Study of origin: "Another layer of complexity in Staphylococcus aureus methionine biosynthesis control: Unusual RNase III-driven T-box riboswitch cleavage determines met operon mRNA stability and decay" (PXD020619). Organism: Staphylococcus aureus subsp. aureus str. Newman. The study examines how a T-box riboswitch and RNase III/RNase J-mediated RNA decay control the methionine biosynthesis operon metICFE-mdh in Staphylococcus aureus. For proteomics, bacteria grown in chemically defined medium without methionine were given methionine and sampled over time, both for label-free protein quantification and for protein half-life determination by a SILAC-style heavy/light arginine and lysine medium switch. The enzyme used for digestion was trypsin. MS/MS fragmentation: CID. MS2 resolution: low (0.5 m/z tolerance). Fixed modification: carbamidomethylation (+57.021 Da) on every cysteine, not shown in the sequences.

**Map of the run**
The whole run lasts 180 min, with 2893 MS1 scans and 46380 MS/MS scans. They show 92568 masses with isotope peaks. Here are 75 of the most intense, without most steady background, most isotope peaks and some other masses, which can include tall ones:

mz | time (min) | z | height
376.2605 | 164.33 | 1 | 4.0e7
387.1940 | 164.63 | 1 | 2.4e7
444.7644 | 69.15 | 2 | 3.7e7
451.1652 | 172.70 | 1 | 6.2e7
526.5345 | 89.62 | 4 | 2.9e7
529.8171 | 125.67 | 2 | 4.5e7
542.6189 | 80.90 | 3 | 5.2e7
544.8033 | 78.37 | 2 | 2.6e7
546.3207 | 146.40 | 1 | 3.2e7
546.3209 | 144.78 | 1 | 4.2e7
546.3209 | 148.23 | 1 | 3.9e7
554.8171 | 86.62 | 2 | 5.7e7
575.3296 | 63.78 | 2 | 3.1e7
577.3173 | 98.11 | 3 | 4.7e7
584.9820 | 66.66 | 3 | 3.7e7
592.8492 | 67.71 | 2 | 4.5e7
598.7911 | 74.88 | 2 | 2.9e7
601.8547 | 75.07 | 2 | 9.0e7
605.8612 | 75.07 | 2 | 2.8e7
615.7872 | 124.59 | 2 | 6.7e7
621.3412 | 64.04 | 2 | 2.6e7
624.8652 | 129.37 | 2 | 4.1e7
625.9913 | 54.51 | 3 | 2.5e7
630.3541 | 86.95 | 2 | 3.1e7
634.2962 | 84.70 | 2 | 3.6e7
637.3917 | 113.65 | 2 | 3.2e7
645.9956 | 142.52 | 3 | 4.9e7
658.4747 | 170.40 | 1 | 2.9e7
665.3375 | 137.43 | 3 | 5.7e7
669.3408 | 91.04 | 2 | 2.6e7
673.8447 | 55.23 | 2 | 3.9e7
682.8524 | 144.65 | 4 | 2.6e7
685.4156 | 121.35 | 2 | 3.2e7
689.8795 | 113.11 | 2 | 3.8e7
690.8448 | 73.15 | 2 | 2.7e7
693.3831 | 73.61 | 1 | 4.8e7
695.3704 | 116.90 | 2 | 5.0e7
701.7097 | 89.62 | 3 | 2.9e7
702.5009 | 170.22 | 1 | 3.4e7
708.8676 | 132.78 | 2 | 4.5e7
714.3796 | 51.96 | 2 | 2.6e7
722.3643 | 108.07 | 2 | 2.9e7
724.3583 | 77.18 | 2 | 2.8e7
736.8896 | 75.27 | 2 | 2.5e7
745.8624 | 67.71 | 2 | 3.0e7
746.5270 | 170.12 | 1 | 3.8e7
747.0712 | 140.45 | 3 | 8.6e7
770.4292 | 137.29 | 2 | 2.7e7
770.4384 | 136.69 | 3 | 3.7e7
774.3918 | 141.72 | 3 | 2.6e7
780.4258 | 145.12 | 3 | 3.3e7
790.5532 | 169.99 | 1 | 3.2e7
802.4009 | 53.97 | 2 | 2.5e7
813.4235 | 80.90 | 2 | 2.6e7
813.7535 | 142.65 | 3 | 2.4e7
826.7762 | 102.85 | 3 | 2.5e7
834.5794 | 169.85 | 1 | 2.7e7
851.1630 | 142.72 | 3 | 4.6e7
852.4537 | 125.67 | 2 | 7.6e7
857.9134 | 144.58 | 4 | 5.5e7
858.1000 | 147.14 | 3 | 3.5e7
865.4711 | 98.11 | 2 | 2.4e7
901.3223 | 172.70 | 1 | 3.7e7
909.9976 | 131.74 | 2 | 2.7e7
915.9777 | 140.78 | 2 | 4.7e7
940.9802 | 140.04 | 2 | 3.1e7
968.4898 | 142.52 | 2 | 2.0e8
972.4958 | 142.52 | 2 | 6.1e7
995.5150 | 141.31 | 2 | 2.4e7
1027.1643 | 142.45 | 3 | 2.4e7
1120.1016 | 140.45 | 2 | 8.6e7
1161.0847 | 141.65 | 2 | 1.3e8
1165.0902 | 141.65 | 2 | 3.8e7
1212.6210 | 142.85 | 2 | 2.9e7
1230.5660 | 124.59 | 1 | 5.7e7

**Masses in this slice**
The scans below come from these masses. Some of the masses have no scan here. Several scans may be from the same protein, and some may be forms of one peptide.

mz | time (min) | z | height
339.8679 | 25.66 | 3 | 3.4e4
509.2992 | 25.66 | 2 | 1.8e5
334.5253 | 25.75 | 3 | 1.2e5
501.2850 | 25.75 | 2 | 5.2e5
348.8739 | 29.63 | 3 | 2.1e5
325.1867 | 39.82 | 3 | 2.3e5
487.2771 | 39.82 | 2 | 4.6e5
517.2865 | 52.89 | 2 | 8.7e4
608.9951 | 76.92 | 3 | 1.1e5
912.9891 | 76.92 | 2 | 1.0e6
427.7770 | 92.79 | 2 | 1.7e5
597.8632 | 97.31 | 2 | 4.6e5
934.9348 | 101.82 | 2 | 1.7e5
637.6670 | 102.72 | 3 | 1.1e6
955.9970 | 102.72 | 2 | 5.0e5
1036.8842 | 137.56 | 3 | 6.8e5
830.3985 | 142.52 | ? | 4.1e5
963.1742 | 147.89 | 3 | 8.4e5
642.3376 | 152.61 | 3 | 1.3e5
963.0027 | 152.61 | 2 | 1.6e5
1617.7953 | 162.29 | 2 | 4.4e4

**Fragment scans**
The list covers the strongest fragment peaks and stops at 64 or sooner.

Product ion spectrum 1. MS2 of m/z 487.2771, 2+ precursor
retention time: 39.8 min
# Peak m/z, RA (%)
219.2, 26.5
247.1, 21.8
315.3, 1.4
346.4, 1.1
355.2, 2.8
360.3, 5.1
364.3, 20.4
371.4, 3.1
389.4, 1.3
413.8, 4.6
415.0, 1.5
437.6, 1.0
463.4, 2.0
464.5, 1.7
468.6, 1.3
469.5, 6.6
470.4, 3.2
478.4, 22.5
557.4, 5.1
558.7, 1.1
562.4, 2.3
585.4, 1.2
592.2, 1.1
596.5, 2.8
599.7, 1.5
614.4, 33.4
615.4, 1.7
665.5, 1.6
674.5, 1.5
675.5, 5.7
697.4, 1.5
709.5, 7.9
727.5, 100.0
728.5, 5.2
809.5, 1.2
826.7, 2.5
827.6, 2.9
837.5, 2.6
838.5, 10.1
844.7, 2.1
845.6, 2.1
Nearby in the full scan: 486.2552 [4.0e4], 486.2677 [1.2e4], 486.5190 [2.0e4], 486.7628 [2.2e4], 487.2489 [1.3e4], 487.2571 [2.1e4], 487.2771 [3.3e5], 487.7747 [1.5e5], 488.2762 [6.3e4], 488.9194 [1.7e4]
What it could be:
* FVLGSVSHK (prob. 0.99)
Source protein: Universal stress protein family protein (NWMN_1600, A0A0H3K8R0)
What each peak is: 219.2 [a2], 247.1 [b2], 360.3 [b3], 364.3 [y7^2], 371.4 [y3], 413.8 [y8^2], 478.4 [parent-18^2], 557.4 [y5], 596.5 [y6-18], 614.4 [y6], 615.4 [y6 M+1], 709.5 [y7-18], 727.5 [y7], 728.5 [y7 M+1], 826.7 [y8], 827.6 [b8]

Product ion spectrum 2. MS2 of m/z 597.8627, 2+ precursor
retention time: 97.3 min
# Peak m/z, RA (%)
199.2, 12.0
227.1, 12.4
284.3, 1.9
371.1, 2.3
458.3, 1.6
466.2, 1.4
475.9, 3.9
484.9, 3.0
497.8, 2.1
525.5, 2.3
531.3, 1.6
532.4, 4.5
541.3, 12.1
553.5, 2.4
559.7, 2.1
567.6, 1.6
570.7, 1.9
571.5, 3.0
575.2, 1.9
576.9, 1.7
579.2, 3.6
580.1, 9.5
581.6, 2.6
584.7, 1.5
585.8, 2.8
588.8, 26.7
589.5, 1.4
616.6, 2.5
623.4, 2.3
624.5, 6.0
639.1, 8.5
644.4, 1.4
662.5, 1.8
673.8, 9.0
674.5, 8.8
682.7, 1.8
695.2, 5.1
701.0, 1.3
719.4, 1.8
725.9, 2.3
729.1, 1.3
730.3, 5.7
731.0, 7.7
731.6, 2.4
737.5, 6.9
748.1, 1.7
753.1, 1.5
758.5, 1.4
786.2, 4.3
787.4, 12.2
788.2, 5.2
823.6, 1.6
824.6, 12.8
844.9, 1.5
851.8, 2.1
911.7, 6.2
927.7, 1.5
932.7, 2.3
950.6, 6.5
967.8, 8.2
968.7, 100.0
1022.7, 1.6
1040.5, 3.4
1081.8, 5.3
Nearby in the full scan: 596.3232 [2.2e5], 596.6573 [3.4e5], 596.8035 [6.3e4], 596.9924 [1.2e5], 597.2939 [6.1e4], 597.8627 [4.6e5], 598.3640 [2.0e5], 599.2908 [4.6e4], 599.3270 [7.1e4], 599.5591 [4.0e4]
What it could be:
* ILGSSLNELLK(+8) (prob. 0.99)
Source protein: Global transcriptional regulator CodY (codY, A6QGF5)
What each peak is: 199.2 [a2], 227.1 [b2], 371.1 [b4], 484.9 [y9^2], 541.3 [y10^2], 553.5 [b6-18], 571.5 [b6], 588.8 [parent-18^2], 624.5 [y5], 737.5 [y6], 824.6 [y7], 911.7 [y8], 950.6 [y9-18], 968.7 [y9], 1040.5 [b10], 1081.8 [y10]

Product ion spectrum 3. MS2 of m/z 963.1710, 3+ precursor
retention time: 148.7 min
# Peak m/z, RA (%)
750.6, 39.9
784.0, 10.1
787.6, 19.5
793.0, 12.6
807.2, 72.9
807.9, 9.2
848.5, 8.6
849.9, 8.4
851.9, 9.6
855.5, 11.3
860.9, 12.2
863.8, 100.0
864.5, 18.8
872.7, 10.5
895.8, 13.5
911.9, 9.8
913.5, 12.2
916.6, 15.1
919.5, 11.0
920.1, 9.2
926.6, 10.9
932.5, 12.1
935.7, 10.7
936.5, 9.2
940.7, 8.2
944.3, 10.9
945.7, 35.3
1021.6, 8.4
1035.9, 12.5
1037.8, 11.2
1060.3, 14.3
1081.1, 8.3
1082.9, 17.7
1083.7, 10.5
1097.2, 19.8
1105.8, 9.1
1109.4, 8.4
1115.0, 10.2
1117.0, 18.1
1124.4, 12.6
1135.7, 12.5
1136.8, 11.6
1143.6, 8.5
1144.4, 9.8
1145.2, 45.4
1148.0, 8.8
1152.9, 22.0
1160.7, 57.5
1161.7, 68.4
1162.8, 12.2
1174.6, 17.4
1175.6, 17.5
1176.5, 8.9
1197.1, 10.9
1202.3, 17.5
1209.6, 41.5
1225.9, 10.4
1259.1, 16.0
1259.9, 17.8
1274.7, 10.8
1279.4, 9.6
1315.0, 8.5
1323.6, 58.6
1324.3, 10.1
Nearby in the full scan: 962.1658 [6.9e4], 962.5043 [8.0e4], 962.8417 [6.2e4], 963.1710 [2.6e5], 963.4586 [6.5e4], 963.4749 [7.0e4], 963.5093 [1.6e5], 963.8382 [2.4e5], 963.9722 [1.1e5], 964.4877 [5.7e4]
What it could be:
* LSNEHDHLDIPIDLLPYLFFQFAK selected as M+2 (prob. 0.80)
* none of these (prob. 0.20)
Source protein: Uncharacterized protein (NWMN_0976, A0A0H3KFQ9), if the peptide is right
What each peak is: 750.6 [b13^2], 787.6 [y6], 807.2 [b14^2], 863.8 [b15^2], 911.9 [b16^2], 1160.7 [y9], 1174.6 [b10], 1197.1 [b20^2]

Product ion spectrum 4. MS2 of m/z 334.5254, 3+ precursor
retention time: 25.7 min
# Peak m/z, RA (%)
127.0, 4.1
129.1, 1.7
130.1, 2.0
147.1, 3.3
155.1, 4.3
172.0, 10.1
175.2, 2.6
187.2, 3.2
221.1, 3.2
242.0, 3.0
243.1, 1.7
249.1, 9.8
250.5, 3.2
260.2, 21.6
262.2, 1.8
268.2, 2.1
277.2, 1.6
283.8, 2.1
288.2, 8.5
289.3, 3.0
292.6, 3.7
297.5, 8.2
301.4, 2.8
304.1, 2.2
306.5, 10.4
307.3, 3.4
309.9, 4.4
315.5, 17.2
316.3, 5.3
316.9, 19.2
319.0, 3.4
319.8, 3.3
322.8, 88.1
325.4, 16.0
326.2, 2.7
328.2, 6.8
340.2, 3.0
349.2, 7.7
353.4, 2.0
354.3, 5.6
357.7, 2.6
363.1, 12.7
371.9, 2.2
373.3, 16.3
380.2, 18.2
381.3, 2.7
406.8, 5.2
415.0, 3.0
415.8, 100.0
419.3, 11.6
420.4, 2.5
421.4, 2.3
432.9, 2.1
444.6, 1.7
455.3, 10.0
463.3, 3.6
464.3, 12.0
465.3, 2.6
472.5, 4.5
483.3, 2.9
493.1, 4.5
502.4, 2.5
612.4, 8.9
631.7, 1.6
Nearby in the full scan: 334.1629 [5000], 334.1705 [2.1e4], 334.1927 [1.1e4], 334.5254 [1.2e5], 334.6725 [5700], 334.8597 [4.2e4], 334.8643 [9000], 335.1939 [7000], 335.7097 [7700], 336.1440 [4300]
What it could be:
* GNAKEELLK (prob. 0.99)
Source protein: Universal stress protein family protein (NWMN_1600, A0A0H3K8R0)
What each peak is: 147.1 [y1], 172.0 [b2], 260.2 [y2], 315.5 [b6^2 or y8^3], 373.3 [y3], 380.2 [y6^2], 415.8 [y7^2], 419.3 [b8-18^2], 502.4 [y4]

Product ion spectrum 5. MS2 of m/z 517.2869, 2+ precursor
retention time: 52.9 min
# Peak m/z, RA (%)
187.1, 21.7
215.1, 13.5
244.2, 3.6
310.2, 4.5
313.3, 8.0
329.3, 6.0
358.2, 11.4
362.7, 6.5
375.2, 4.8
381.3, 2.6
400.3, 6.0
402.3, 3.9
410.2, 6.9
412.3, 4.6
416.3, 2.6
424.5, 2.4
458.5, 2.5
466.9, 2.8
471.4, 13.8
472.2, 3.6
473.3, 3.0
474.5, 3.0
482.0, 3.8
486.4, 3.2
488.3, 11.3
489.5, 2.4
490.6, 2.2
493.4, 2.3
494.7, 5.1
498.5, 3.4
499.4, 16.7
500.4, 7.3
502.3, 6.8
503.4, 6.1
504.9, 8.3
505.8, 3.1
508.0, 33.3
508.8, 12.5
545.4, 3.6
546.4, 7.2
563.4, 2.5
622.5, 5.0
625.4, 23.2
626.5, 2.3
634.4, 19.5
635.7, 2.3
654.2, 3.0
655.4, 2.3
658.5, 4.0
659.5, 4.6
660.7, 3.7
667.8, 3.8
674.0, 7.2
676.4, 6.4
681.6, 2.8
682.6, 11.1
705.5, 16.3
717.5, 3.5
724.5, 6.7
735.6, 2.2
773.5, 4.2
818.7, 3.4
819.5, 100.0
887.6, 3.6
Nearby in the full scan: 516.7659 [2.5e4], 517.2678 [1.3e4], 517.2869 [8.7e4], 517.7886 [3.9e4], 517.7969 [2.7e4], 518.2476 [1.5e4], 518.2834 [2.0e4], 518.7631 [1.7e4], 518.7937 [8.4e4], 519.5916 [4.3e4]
What it could be:
* TINAYLNPK (prob. 0.99)
Source protein: CamS sex pheromone cAM373 (camS, A0A0H3KHJ9)
What each peak is: 187.1 [a2], 215.1 [b2], 244.2 [y2], 329.3 [b3], 358.2 [y3], 400.3 [b4], 471.4 [y4], 472.2 [y4 M+1], 508.0 [parent-18^2], 545.4 [b5-18], 563.4 [b5], 634.4 [y5], 658.5 [b6-18], 676.4 [b6], 705.5 [y6], 773.5 [b7-17], 819.5 [y7], 887.6 [b8]

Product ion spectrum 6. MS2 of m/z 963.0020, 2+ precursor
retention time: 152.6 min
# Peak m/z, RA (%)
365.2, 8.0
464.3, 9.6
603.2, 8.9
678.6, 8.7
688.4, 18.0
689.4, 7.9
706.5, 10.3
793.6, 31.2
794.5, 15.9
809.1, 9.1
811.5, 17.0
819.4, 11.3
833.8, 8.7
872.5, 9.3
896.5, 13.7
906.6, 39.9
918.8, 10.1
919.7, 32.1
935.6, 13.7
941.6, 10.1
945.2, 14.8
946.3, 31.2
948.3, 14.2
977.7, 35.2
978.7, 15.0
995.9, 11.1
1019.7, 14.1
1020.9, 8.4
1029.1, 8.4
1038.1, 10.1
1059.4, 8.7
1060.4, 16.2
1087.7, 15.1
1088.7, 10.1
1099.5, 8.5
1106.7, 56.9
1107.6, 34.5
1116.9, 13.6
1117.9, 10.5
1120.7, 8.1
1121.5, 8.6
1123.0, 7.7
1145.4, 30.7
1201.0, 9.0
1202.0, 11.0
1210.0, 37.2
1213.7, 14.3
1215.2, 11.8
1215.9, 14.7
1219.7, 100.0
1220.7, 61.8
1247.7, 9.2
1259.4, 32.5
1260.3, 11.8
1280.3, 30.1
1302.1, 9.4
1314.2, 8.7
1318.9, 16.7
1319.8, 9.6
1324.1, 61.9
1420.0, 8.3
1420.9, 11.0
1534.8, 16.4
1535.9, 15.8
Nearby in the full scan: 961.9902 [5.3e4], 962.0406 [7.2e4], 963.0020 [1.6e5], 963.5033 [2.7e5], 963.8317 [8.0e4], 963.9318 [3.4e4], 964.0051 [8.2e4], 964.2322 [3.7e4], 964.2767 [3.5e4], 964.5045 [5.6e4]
What it could be:
* YGAVDTVIEAIDTIVMSK (prob. 0.99)
Source protein: Ribitol-5-phosphate cytidylyltransferase 2 (tarI2, P65176)
What each peak is: 365.2 [y3], 464.3 [y4], 678.6 [y6], 688.4 [b7-18], 689.4 [b7-18 M+1], 706.5 [b7], 793.6 [y7], 794.5 [y7 M+1], 819.4 [b8], 906.6 [y8], 977.7 [y9], 978.7 [y9 M+1], 1019.7 [b10], 1020.9 [b10 M+1], 1106.7 [y10], 1107.6 [y10 M+1], 1219.7 [y11], 1220.7 [y11 M+1], 1247.7 [b12], 1318.9 [y12], 1319.8 [y12 M+1], 1420.0 [y13], 1534.8 [y14], 1535.9 [y14 M+1]

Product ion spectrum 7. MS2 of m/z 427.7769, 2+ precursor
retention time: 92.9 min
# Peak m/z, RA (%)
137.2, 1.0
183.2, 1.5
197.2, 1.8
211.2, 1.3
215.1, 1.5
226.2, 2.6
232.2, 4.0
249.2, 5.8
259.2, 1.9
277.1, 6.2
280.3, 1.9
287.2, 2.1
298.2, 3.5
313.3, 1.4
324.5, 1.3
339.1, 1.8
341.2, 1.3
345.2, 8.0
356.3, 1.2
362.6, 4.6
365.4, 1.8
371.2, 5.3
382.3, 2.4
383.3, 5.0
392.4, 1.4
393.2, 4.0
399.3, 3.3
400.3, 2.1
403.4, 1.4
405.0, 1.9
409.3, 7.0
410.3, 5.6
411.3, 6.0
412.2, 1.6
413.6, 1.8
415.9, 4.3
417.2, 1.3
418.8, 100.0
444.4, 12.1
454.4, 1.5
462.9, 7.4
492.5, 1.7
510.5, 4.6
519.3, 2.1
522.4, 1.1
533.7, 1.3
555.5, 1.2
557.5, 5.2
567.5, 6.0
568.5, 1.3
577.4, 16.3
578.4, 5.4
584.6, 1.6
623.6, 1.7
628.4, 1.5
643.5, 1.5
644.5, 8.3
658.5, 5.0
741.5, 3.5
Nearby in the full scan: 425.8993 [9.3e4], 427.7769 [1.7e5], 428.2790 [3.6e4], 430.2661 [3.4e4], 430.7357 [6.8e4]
What it could be: unknown

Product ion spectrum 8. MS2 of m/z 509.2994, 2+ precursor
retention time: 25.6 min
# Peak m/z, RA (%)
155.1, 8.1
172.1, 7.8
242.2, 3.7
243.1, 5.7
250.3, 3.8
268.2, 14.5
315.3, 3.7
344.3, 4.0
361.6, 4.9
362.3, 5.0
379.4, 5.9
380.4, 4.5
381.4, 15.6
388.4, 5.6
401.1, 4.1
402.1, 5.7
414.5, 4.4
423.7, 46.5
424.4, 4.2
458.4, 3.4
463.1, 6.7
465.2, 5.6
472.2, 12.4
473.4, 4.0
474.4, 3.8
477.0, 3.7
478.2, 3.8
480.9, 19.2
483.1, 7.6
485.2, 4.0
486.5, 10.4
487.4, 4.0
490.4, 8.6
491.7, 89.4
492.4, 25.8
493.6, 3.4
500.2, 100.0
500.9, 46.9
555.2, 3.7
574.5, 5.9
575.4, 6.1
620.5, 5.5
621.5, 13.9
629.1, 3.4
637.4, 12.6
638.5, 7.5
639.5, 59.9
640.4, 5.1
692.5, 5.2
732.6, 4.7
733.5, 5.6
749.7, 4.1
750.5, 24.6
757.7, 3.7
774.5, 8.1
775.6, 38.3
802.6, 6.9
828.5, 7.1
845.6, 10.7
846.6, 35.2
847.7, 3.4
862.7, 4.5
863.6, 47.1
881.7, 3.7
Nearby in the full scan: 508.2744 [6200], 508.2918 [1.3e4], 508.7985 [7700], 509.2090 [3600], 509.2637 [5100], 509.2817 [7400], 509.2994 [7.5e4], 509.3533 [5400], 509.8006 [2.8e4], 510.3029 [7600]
Relative to scan 4, the neutral mass is about 16.03 Da heavier. Shared peaks include scan 4's b2. Shifted by that mass, divided by the ion's charge: scan 4's y6^2 to 388.4, y7^2 to 423.7.
What it could be:
* GNAK(+8)EELLK(+8) (prob. 0.99)
Source protein: Universal stress protein family protein (NWMN_1600, A0A0H3K8R0)
What each peak is: 155.1 [b2-17], 172.1 [b2], 243.1 [b3], 250.3 [y2-18], 268.2 [y2], 362.3 [b4-17], 379.4 [b4], 381.4 [y3], 388.4 [y6^2], 423.7 [y7^2], 480.9 [y8^2], 490.4 [b5-18], 492.4 [y4-18], 500.2 [parent-18^2], 620.5 [b6-17], 621.5 [y5-18], 637.4 [b6], 639.5 [y5], 640.4 [y5 M+1], 732.6 [b7-18], 733.5 [b7-17], 750.5 [b7], 775.6 [y6], 828.5 [y7-18], 845.6 [b8-18], 846.6 [y7], 847.7 [y7 M+1], 863.6 [b8]

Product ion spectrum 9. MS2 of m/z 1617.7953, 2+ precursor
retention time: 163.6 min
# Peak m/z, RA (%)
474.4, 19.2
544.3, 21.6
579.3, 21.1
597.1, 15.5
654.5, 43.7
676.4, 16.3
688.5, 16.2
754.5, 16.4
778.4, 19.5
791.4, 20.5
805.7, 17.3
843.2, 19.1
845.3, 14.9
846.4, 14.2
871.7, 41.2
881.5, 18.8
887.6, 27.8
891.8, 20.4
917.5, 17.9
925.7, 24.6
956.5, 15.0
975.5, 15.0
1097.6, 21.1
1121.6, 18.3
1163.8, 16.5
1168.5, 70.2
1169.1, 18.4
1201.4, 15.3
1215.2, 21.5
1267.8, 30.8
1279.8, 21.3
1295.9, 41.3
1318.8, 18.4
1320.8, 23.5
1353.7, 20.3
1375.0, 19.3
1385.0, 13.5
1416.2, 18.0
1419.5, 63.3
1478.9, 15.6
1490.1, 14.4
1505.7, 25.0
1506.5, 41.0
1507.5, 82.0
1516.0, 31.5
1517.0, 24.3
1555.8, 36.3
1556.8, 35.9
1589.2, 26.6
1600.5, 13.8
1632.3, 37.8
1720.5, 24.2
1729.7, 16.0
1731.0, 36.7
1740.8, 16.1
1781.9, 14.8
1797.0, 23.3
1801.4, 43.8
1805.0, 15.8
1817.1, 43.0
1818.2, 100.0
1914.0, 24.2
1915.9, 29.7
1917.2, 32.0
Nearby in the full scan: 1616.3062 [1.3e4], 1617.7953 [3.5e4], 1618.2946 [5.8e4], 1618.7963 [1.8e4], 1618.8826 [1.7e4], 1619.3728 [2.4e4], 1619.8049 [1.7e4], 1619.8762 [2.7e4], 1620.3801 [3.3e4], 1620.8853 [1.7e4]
What it could be: unassigned

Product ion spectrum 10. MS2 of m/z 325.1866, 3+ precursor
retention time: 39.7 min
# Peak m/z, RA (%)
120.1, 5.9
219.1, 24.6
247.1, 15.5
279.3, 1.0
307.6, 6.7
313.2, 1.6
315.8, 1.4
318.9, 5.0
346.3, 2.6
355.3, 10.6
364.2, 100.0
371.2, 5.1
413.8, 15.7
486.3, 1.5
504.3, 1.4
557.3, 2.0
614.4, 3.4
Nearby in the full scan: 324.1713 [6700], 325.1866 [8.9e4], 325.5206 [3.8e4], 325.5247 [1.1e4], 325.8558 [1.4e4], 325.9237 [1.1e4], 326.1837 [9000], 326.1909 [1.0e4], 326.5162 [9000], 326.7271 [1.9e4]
Same neutral mass as scan 1, in a different charge state and at about the same time. Recurring here: scan 1's b2, y3, y5, y6, y7^2 and y8^2.
What it could be:
* FVLGSVSHK (prob. 0.99)
Source protein: Universal stress protein family protein (NWMN_1600, A0A0H3K8R0)
What each peak is: 219.1 [a2], 247.1 [b2], 307.6 [y6^2], 355.3 [y7-18^2], 364.2 [y7^2], 371.2 [y3], 413.8 [y8^2], 504.3 [b5], 557.3 [y5], 614.4 [y6]

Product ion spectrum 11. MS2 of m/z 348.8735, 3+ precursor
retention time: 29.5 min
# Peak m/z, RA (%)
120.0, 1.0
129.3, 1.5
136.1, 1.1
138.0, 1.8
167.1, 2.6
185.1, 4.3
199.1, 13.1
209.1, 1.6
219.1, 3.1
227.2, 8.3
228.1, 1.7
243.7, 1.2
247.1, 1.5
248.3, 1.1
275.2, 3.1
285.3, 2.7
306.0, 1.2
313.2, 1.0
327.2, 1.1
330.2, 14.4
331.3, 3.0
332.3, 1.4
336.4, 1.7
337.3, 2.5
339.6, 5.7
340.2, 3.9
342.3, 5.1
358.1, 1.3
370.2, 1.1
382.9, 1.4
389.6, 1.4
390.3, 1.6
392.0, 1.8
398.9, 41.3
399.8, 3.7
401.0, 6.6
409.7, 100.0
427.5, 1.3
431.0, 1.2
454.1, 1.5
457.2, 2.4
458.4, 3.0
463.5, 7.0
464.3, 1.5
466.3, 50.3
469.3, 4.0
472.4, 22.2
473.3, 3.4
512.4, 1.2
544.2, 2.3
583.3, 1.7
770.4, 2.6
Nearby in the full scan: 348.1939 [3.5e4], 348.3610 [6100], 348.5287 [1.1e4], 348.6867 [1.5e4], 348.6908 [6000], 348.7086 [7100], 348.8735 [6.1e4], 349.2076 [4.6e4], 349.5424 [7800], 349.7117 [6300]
What it could be:
* ILR(+10)R(+10)DADR(+10) (prob. 0.75)
* ILGNGSLDKK (prob. 0.10)
* none of these (prob. 0.15)
More than one peptide fits the precursor and some of the fragments.
Source protein: ATP-dependent DNA helicase PcrA (pcrA, P64318), if the peptide is right
What each peak is under the best match: 167.1 [y1-18], 185.1 [y1], 199.1 [a2], 227.2 [b2], 409.7 [y6^2], 466.3 [y7^2], 469.3 [y4-17]

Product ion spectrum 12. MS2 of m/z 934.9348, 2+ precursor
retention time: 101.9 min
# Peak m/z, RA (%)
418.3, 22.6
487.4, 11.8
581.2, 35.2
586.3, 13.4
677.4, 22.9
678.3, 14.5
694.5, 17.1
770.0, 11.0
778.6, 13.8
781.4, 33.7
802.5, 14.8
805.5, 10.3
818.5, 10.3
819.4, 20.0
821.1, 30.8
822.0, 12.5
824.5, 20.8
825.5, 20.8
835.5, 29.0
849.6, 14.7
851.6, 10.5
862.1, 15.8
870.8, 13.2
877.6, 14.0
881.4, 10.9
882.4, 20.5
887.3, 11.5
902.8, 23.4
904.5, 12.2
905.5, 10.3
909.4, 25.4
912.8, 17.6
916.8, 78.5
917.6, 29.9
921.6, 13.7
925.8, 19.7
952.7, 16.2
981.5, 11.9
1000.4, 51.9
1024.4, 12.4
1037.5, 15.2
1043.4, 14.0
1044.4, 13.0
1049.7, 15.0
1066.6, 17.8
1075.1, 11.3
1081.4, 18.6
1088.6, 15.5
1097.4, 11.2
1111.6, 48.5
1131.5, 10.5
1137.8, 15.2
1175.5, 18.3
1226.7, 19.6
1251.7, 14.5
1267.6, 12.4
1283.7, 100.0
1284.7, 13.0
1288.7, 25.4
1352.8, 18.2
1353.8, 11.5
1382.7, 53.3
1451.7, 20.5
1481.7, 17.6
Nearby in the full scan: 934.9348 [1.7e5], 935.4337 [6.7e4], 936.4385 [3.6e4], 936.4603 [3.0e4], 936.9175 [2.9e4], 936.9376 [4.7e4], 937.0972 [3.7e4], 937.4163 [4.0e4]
What it could be:
* NLCVVGDSDQSIYGWR (prob. 0.99)
Source protein: ATP-dependent DNA helicase PcrA (pcrA, P64318)
What each peak is: 418.3 [y3], 487.4 [b4], 581.2 [y4], 586.3 [b5], 677.4 [y5-17], 694.5 [y5], 781.4 [y6], 1024.4 [y8], 1088.6 [b10], 1111.6 [y9], 1175.5 [b11], 1226.7 [y10], 1283.7 [y11], 1284.7 [y11 M+1], 1288.7 [b12], 1382.7 [y12], 1451.7 [b13], 1481.7 [y13]

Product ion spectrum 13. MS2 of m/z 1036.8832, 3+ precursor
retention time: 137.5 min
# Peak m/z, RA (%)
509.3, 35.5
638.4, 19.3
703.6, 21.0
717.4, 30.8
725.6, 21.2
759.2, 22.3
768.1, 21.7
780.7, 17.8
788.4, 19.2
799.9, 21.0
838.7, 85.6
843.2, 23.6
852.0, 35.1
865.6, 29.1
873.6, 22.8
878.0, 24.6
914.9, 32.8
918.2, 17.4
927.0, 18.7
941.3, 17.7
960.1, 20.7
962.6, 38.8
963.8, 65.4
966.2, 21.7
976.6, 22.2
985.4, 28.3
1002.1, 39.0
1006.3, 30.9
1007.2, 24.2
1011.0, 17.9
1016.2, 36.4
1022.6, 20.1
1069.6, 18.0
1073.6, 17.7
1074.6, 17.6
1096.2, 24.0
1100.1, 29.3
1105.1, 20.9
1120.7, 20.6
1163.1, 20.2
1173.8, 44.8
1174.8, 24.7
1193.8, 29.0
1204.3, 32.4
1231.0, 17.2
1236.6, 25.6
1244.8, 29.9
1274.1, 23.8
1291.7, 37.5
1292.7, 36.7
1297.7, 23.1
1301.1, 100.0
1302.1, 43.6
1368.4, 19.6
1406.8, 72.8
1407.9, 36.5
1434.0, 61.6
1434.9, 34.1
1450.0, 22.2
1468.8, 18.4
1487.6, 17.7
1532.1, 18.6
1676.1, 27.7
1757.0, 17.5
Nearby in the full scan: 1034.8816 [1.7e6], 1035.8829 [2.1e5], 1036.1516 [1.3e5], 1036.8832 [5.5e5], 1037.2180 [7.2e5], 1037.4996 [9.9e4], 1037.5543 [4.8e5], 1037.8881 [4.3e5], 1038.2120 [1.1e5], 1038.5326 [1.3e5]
What it could be:
* NVLGLEGAHSAELDPATPYPIIDLLPEQK(+8) (prob. 0.90)
Source protein: CTP synthase (pyrG, A6QIX1)
What each peak is: 509.3 [y4], 768.1 [y13^2], 838.7 [b17^2], 843.2 [y15-18^2], 852.0 [y15^2], 873.6 [b9-18], 963.8 [y8], 966.2 [y17^2 or y27^3], 1073.6 [b21^2], 1173.8 [y10], 1174.8 [y10 M+1], 1291.7 [b13], 1292.7 [b13 M+1], 1301.1 [b25^2], 1406.8 [b14], 1407.9 [b14 M+1], 1434.0 [y12], 1434.9 [y12 M+1], 1676.1 [b17]

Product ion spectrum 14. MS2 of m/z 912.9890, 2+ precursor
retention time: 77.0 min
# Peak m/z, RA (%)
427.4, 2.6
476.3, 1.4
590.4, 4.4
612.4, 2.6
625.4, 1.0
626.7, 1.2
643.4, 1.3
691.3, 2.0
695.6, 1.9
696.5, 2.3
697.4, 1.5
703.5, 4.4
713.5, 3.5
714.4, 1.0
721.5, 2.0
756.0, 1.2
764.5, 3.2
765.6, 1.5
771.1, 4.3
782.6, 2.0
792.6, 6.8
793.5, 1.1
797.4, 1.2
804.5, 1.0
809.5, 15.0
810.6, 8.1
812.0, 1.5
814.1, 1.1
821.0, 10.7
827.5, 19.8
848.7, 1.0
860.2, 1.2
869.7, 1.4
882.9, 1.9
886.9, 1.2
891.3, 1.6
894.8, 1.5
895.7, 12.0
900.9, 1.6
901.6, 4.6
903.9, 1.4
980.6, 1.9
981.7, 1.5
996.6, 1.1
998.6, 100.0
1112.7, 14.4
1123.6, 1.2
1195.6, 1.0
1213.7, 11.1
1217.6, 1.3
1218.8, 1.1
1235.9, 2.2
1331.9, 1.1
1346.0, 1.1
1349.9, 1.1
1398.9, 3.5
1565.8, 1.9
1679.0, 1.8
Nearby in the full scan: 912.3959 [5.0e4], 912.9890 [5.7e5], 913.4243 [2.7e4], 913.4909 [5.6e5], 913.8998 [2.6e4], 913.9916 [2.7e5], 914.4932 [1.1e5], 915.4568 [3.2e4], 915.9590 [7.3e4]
What it could be:
* AILEGQTNPPTLNSEIK (prob. 0.99)
Source protein: Uncharacterized protein (NWMN_0976, A0A0H3KFQ9)
What each peak is: 427.4 [b4], 476.3 [y4], 590.4 [y5], 612.4 [b6], 696.5 [b7-17], 703.5 [y6], 713.5 [b7], 714.4 [b7 M+1], 764.5 [y14^2], 809.5 [b8-18], 810.6 [b8-18 M+1], 821.0 [y15^2], 827.5 [b8], 901.6 [y8], 998.6 [y9], 1112.7 [y10], 1213.7 [y11], 1235.9 [b12], 1398.9 [y13], 1565.8 [b15]

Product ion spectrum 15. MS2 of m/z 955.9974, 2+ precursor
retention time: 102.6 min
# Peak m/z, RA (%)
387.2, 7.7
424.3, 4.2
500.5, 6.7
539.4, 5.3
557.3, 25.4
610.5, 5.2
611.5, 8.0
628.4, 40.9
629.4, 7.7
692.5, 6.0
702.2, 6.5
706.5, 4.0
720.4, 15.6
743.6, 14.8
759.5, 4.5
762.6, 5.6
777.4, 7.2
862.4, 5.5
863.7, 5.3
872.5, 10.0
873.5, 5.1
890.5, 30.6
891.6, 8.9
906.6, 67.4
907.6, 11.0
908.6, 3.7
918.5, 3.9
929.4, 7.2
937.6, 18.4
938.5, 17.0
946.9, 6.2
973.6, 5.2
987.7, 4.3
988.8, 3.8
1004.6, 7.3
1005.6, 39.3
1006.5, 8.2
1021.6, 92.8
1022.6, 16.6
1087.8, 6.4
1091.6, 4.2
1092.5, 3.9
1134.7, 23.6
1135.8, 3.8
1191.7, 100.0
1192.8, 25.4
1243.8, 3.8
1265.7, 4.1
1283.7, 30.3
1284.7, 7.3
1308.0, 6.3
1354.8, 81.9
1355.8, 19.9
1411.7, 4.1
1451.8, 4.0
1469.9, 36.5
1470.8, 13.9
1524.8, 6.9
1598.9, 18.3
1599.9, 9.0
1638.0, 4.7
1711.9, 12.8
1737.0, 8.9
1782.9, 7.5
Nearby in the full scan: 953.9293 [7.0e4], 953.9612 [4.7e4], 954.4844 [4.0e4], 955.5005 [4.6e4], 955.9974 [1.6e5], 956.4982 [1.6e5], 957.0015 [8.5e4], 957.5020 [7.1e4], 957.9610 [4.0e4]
What it could be:
* KALEDYGIDYDQIIVR (prob. 0.99)
Source protein: Universal stress protein family protein (NWMN_1600, A0A0H3K8R0)
What each peak is: 387.2 [y3], 424.3 [b4-18], 500.5 [y4], 539.4 [b5-18], 557.3 [b5], 610.5 [y5-18], 611.5 [y5-17], 628.4 [y5], 629.4 [y5 M+1], 692.5 [a6], 720.4 [b6], 743.6 [y6], 759.5 [b7-18], 777.4 [b7], 872.5 [b8-18], 890.5 [b8], 891.6 [b8 M+1], 906.6 [y7], 907.6 [y7 M+1], 1004.6 [y8-17], 1005.6 [b9], 1006.5 [b9 M+1], 1021.6 [y8], 1022.6 [y8 M+1], 1134.7 [y9], 1135.8 [y9 M+1], 1191.7 [y10], 1192.8 [y10 M+1], 1265.7 [b11-18], 1283.7 [b11], 1284.7 [b11 M+1], 1354.8 [y11], 1355.8 [y11 M+1], 1411.7 [b12], 1451.8 [y12-18], 1469.9 [y12], 1470.8 [y12 M+1], 1524.8 [b13], 1598.9 [y13], 1599.9 [y13 M+1], 1638.0 [b14], 1711.9 [y14], 1737.0 [b15], 1782.9 [y15]

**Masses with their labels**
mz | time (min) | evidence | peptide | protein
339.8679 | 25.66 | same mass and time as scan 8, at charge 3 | GNAK(+8)EELLK(+8) | Universal stress protein family protein (A0A0H3K8R0)
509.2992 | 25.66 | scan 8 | GNAK(+8)EELLK(+8) | Universal stress protein family protein (A0A0H3K8R0)
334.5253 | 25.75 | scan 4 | GNAKEELLK | Universal stress protein family protein (A0A0H3K8R0)
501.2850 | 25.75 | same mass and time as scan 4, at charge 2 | GNAKEELLK | Universal stress protein family protein (A0A0H3K8R0)
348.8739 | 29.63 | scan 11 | ILR(+10)R(+10)DADR(+10) (uncertain) | pcrA, if the peptide is right
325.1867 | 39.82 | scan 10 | FVLGSVSHK | Universal stress protein family protein (A0A0H3K8R0)
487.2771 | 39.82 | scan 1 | FVLGSVSHK | Universal stress protein family protein (A0A0H3K8R0)
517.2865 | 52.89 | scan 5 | TINAYLNPK | camS
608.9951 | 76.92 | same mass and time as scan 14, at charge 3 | AILEGQTNPPTLNSEIK | Uncharacterized protein (A0A0H3KFQ9)
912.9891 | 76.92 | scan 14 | AILEGQTNPPTLNSEIK | Uncharacterized protein (A0A0H3KFQ9)
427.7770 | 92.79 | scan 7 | unknown | -
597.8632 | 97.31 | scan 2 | ILGSSLNELLK(+8) | codY
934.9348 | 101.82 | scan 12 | NLCVVGDSDQSIYGWR | pcrA
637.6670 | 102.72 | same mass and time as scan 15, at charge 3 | KALEDYGIDYDQIIVR | Universal stress protein family protein (A0A0H3K8R0)
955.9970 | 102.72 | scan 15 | KALEDYGIDYDQIIVR | Universal stress protein family protein (A0A0H3K8R0)
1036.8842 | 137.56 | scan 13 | NVLGLEGAHSAELDPATPYPIIDLLPEQK(+8) | pyrG
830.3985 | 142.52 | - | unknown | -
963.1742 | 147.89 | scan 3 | LSNEHDHLDIPIDLLPYLFFQFAK selected as M+2 (uncertain) | Uncharacterized protein (A0A0H3KFQ9), if the peptide is right
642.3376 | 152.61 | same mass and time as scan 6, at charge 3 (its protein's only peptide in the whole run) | YGAVDTVIEAIDTIVMSK | tarI2 (rests on one peptide)
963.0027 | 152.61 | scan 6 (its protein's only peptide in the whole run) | YGAVDTVIEAIDTIVMSK | tarI2 (rests on one peptide)
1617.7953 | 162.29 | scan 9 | unknown | -

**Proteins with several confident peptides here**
- Scans 1, 4, 8, 10 and 15: 3 peptides of Universal stress protein family protein (NWMN_1600, A0A0H3K8R0). These scans cover residues 69-93 and 116-124 of its 137 residues.